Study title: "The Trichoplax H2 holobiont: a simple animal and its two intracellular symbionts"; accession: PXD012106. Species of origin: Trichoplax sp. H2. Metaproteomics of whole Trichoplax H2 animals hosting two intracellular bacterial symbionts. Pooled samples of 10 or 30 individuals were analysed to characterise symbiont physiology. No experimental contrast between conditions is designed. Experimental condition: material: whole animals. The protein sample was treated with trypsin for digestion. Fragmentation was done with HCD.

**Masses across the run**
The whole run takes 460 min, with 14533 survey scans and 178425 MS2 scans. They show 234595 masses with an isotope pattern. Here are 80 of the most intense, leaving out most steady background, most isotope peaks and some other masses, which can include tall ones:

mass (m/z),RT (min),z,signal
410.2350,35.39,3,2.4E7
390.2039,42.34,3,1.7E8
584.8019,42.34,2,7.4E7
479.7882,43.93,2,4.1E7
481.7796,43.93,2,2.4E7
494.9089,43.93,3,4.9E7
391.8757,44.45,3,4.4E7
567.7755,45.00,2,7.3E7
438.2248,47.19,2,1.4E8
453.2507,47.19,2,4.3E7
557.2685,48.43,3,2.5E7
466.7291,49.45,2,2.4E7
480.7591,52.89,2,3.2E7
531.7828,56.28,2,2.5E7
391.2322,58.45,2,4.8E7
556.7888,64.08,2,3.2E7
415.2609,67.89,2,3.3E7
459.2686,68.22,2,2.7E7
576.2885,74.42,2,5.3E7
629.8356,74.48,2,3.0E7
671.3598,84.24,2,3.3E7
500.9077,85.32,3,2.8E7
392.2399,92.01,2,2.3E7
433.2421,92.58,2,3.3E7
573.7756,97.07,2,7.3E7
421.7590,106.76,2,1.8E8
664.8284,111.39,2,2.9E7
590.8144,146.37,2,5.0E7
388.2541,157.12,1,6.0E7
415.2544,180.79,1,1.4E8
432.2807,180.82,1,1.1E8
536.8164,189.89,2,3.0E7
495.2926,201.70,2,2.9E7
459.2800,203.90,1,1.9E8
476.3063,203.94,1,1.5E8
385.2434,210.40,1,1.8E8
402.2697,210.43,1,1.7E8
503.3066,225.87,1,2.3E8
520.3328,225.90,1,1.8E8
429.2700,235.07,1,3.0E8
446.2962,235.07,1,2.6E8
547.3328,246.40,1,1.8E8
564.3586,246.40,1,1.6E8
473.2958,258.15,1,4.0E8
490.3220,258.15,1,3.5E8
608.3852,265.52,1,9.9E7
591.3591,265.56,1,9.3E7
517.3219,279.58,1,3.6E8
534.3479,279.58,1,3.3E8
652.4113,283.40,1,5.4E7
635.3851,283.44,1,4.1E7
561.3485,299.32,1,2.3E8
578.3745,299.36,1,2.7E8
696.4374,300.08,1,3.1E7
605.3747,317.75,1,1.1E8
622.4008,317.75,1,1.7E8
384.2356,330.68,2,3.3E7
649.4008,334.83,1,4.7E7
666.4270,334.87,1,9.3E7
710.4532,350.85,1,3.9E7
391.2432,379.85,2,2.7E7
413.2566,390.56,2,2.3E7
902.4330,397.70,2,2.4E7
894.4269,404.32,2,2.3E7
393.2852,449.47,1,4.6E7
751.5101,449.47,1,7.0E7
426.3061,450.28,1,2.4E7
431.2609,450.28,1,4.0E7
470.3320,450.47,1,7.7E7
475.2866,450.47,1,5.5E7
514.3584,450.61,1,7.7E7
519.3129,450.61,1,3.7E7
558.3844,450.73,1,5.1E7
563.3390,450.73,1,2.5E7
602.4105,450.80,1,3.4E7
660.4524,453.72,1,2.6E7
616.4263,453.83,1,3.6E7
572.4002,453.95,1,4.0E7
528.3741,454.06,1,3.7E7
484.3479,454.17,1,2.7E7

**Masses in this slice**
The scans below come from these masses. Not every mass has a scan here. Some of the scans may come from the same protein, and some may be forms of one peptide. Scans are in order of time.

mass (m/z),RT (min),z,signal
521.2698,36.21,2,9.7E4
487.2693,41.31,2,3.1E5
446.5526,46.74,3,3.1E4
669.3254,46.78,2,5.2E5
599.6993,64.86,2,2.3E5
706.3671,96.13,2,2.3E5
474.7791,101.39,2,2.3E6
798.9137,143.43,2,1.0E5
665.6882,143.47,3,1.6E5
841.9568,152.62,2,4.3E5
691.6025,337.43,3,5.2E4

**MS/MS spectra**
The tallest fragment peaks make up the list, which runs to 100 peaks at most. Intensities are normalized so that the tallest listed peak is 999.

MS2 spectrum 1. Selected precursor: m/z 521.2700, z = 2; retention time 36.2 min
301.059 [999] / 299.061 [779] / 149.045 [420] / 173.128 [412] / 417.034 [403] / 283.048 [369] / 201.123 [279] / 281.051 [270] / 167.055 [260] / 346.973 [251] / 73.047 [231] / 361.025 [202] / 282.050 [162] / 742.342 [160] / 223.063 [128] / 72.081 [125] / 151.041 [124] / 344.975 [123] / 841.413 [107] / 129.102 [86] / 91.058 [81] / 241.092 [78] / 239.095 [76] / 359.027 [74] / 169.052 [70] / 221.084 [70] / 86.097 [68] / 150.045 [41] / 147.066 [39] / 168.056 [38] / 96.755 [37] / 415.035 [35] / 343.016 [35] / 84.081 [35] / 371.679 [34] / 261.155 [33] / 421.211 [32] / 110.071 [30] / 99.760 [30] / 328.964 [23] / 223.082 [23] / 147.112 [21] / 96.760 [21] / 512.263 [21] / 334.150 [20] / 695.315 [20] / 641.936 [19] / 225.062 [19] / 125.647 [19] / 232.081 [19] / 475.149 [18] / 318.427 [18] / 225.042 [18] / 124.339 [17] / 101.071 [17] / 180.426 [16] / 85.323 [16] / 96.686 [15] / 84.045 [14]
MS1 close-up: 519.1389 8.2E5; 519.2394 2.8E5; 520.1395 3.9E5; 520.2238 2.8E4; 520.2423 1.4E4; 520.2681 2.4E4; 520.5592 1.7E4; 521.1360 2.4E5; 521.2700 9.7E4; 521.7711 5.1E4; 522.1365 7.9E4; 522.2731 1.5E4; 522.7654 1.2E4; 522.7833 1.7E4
Best match: SLVSQEHNK (very likely)
From: Arf-GAP domain-containing protein (TRIADDRAFT_55214, B3RUA5, Trichoplax adhaerens)
Ions assigned: a2 at 173.128, b2 at 201.123, y6 at 742.342, imm V at 72.081, y7 at 841.413, y1-H2O at 129.102, imm L/I at 86.097, imm K-NH3 at 84.081, y6²⁺ at 371.679, y2 at 261.155, y7²⁺ at 421.211, imm H at 110.071, y1 at 147.112, parent-H2O²⁺ at 512.263, imm Q at 101.071, imm E-H2O at 84.045

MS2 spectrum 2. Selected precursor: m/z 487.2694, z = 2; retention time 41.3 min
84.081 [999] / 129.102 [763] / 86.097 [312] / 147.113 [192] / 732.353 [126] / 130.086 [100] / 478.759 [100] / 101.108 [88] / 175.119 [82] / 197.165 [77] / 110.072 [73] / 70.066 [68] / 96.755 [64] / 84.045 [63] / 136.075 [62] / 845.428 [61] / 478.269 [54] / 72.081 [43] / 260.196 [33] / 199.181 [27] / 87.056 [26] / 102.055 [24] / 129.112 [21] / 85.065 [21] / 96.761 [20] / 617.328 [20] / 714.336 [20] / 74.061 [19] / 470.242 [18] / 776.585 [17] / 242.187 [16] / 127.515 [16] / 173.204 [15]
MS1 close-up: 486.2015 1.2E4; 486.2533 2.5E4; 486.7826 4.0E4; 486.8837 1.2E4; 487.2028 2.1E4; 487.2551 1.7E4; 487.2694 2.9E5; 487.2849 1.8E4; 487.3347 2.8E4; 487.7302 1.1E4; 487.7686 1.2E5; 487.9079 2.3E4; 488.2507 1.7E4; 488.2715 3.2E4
Best match: KLDENNLK (near certain)
From: Arf-GAP domain-containing protein (TRIADDRAFT_55214, B3RUA5, Trichoplax adhaerens)
Ions assigned: imm K-NH3 at 84.081, y1-H2O at 129.102, imm L/I at 86.097, y1 at 147.113, y6 at 732.353, y1-NH3 at 130.086, parent-NH3²⁺ at 478.759, a1 at 101.108, imm E-H2O at 84.045, y7 at 845.428, parent-H2O²⁺ at 478.269, y2 at 260.196, imm N at 87.056, imm E at 102.055, y5 at 617.328, b6 at 714.336, b2 at 242.187

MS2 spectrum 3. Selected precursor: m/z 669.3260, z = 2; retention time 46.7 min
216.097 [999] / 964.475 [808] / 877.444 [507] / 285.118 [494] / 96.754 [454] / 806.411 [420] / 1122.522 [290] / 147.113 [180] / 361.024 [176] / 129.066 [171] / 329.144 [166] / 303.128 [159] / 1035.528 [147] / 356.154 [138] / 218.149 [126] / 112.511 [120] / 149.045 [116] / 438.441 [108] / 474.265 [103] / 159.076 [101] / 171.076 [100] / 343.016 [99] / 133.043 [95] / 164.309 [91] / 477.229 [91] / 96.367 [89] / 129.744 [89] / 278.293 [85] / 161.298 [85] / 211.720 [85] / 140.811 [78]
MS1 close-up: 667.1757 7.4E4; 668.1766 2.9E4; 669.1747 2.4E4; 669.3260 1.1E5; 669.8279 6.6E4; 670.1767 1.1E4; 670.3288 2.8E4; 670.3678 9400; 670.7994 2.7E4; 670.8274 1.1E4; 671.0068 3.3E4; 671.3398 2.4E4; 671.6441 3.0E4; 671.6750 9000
Best match: TNSASAGFQQQAK (near certain)
From: Arf-GAP domain-containing protein (TRIADDRAFT_55214, B3RUA5, Trichoplax adhaerens)
Ions assigned: b2 at 216.097, y9 at 964.475, y8 at 877.444, b3-H2O at 285.118, y7 at 806.411, y1 at 147.113, internal-AG at 129.066, b3 at 303.128, y10 at 1035.528, b4-H2O at 356.154, y2 at 218.149, y4 at 474.265, internal-SA at 159.076

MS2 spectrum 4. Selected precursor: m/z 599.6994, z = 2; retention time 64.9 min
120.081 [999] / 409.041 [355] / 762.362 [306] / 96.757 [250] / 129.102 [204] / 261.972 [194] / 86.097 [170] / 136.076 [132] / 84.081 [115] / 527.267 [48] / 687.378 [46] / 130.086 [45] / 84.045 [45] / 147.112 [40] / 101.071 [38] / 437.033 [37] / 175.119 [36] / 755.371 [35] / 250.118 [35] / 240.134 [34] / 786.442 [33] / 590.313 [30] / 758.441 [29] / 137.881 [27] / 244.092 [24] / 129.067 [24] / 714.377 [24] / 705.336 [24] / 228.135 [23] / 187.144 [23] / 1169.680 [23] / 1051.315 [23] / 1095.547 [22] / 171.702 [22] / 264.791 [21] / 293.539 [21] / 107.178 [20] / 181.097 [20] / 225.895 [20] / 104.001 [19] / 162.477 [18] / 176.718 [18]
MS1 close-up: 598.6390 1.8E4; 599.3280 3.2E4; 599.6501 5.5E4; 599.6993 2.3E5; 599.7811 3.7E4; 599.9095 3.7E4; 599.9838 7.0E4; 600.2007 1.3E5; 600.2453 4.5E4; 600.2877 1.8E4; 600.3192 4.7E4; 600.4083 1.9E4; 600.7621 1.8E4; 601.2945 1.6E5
Best match: not identified

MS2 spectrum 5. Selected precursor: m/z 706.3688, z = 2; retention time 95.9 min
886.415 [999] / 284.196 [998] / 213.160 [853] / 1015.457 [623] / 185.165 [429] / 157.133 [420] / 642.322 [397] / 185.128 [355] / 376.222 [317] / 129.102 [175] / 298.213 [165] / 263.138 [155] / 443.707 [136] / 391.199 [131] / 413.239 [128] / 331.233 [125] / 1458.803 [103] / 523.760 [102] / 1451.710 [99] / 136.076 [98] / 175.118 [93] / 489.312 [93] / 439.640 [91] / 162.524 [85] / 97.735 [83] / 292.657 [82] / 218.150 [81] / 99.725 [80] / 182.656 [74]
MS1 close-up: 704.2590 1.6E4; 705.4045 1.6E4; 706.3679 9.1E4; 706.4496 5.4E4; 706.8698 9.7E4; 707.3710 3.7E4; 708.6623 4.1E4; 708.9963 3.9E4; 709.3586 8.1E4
Best match: VLAIEPSNNQGNR (very likely)
From: Arf-GAP domain-containing protein (TRIADDRAFT_55214, B3RUA5, Trichoplax adhaerens)
Ions assigned: y8 at 886.415, b3 at 284.196, b2 at 213.160, y9 at 1015.457, a2 at 185.165, internal-LA-CO at 157.133, internal-LA at 185.128, internal-LAI at 298.213, y8²⁺ at 443.707, y1 at 175.118

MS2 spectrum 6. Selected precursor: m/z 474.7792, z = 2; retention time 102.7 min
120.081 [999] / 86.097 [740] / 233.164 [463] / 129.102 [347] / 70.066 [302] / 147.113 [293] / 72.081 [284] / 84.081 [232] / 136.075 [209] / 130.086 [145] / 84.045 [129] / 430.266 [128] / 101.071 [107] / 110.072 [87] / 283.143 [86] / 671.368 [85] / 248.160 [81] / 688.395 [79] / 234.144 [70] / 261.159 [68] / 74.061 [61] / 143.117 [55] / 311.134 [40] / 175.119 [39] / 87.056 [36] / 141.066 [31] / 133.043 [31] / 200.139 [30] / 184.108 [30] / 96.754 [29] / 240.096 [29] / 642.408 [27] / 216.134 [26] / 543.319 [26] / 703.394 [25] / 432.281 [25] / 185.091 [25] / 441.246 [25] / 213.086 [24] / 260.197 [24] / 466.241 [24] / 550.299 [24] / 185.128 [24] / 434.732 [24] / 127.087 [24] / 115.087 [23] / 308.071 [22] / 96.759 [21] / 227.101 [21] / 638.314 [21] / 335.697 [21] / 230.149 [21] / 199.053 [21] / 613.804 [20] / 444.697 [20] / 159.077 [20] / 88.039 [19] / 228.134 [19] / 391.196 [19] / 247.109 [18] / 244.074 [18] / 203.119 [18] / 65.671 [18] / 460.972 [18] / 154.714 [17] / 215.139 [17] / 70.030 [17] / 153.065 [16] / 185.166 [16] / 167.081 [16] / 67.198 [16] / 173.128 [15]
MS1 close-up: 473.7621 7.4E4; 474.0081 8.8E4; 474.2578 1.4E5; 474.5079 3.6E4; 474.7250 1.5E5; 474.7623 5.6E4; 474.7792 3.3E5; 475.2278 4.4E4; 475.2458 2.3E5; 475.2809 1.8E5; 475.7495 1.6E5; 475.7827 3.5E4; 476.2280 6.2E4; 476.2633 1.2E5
Best match: not identified

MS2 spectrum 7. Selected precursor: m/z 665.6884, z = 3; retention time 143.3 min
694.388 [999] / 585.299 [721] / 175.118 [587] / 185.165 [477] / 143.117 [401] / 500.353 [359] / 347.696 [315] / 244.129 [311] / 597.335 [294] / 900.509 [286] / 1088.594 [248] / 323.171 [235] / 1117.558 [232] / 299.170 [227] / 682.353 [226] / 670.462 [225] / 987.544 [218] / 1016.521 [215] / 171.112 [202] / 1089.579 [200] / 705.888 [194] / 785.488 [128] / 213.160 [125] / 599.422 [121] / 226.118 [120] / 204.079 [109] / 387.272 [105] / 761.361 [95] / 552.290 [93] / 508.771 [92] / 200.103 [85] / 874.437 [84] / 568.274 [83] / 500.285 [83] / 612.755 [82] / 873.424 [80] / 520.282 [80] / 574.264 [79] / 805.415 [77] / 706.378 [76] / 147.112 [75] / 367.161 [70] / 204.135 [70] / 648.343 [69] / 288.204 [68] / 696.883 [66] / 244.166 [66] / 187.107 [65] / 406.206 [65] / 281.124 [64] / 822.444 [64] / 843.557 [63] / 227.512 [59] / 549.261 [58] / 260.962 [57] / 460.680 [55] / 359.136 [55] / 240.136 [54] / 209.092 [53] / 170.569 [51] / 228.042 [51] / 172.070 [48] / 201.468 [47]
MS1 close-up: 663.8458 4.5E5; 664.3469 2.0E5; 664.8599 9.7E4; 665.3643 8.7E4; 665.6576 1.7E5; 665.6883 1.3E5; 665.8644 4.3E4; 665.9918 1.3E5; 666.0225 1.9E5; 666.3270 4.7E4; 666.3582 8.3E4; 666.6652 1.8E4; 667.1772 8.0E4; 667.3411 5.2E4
Best match: AVDKGNPPQTSDDAVILVR (near certain)
From: Cadherin domain-containing protein (TRIADDRAFT_84, B3RVM9, Trichoplax adhaerens)
Ions assigned: b6 at 585.299, y1 at 175.118, internal-VI-CO at 185.165, a2 at 143.117, y4 at 500.353, internal-DK at 244.129, y8 at 900.509, y10 at 1088.594, internal-PPQ at 323.171, b7 at 682.353, y6 at 670.462, y9 at 987.544, b2 at 171.112, y13²⁺ at 705.888, y7 at 785.488, internal-VI at 213.160, y5 at 599.422, internal-PQ at 226.118, y3 at 387.272, b6-NH3 at 568.274, y12-H2O²⁺ at 648.343, y13-H2O²⁺ at 696.883, internal-GN at 172.070

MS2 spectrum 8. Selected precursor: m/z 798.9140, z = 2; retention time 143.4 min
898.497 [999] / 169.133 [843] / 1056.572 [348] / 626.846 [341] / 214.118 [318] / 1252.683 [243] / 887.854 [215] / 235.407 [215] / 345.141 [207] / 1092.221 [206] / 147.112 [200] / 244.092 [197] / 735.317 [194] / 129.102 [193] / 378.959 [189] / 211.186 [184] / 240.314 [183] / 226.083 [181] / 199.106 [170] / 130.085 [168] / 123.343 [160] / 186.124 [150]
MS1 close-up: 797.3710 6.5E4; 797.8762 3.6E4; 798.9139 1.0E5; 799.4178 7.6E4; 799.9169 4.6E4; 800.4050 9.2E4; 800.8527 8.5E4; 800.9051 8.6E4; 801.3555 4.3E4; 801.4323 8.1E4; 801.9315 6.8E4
Best match: ENTPVGTPLEGNQIK (very likely)
From: Cadherin domain-containing protein (TRIADDRAFT_84, B3RVM9, Trichoplax adhaerens)
Ions assigned: y8 at 898.497, y10 at 1056.572, y12²⁺ at 626.846, y12 at 1252.683, b3 at 345.141, y1 at 147.112, b2 at 244.092, y1-H2O at 129.102, b2-H2O at 226.083, internal-TP at 199.106, y1-NH3 at 130.085

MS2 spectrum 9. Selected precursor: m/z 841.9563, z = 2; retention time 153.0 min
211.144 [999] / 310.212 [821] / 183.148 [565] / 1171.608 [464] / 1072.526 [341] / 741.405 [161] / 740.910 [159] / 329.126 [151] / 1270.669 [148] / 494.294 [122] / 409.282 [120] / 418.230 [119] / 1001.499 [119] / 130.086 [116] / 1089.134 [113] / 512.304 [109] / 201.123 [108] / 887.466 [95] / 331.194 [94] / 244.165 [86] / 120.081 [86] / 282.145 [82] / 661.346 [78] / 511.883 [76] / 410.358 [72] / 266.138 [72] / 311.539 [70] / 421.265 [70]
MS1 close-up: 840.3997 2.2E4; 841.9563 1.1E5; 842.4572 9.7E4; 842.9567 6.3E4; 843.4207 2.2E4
Best match: TTPLVVANNINQSSPK (near certain)
From: Arf-GAP domain-containing protein (TRIADDRAFT_55214, B3RUA5, Trichoplax adhaerens)
Ions assigned: internal-PLV at 310.212, y11 at 1171.608, y10 at 1072.526, y14²⁺ iso1 at 741.405, y14²⁺ at 740.910, y12 at 1270.669, b5-H2O at 494.294, internal-PLVV at 409.282, y4 at 418.230, y9 at 1001.499, y1-NH3 at 130.086, b5 at 512.304, y8 at 887.466, y3 at 331.194, y2 at 244.165, b3-H2O at 282.145

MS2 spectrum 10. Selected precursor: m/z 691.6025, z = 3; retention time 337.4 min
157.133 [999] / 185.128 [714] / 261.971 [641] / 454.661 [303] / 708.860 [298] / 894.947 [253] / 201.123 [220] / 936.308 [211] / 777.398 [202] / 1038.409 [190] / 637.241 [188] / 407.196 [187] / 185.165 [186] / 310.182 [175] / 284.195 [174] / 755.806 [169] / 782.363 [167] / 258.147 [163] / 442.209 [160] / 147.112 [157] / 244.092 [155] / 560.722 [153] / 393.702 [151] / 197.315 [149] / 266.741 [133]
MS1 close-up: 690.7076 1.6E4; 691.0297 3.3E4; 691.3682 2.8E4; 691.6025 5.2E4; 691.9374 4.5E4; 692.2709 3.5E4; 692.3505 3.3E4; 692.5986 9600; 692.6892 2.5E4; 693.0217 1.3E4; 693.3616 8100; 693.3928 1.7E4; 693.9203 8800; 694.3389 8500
Best match: unassigned

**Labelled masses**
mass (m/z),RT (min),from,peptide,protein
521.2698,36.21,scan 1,SLVSQEHNK,Arf-GAP domain-containing protein (B3RUA5)
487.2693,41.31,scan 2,KLDENNLK,Arf-GAP domain-containing protein (B3RUA5)
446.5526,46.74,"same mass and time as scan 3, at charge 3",TNSASAGFQQQAK,Arf-GAP domain-containing protein (B3RUA5)
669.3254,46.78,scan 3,TNSASAGFQQQAK,Arf-GAP domain-containing protein (B3RUA5)
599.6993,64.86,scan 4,unlabelled,-
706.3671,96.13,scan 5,VLAIEPSNNQGNR,Arf-GAP domain-containing protein (B3RUA5)
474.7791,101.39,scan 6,unlabelled,-
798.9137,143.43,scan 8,ENTPVGTPLEGNQIK,Cadherin domain-containing protein (B3RVM9)
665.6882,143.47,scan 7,AVDKGNPPQTSDDAVILVR,Cadherin domain-containing protein (B3RVM9)
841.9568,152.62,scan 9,TTPLVVANNINQSSPK,Arf-GAP domain-containing protein (B3RUA5)
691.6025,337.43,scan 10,unlabelled,-

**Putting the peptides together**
- Scans 1, 2, 3, 5 and 9: 5 peptides of Arf-GAP domain-containing protein (TRIADDRAFT_55214, B3RUA5, Trichoplax adhaerens). These scans cover residues 7-14, 18-26, 158-173, 660-672 and 808-820 of its 856 residues.
- Scans 7 and 8: 2 peptides of Cadherin domain-containing protein (TRIADDRAFT_84, B3RVM9, Trichoplax adhaerens). These scans cover residues 707-725 and 1376-1390 of its 2004 residues.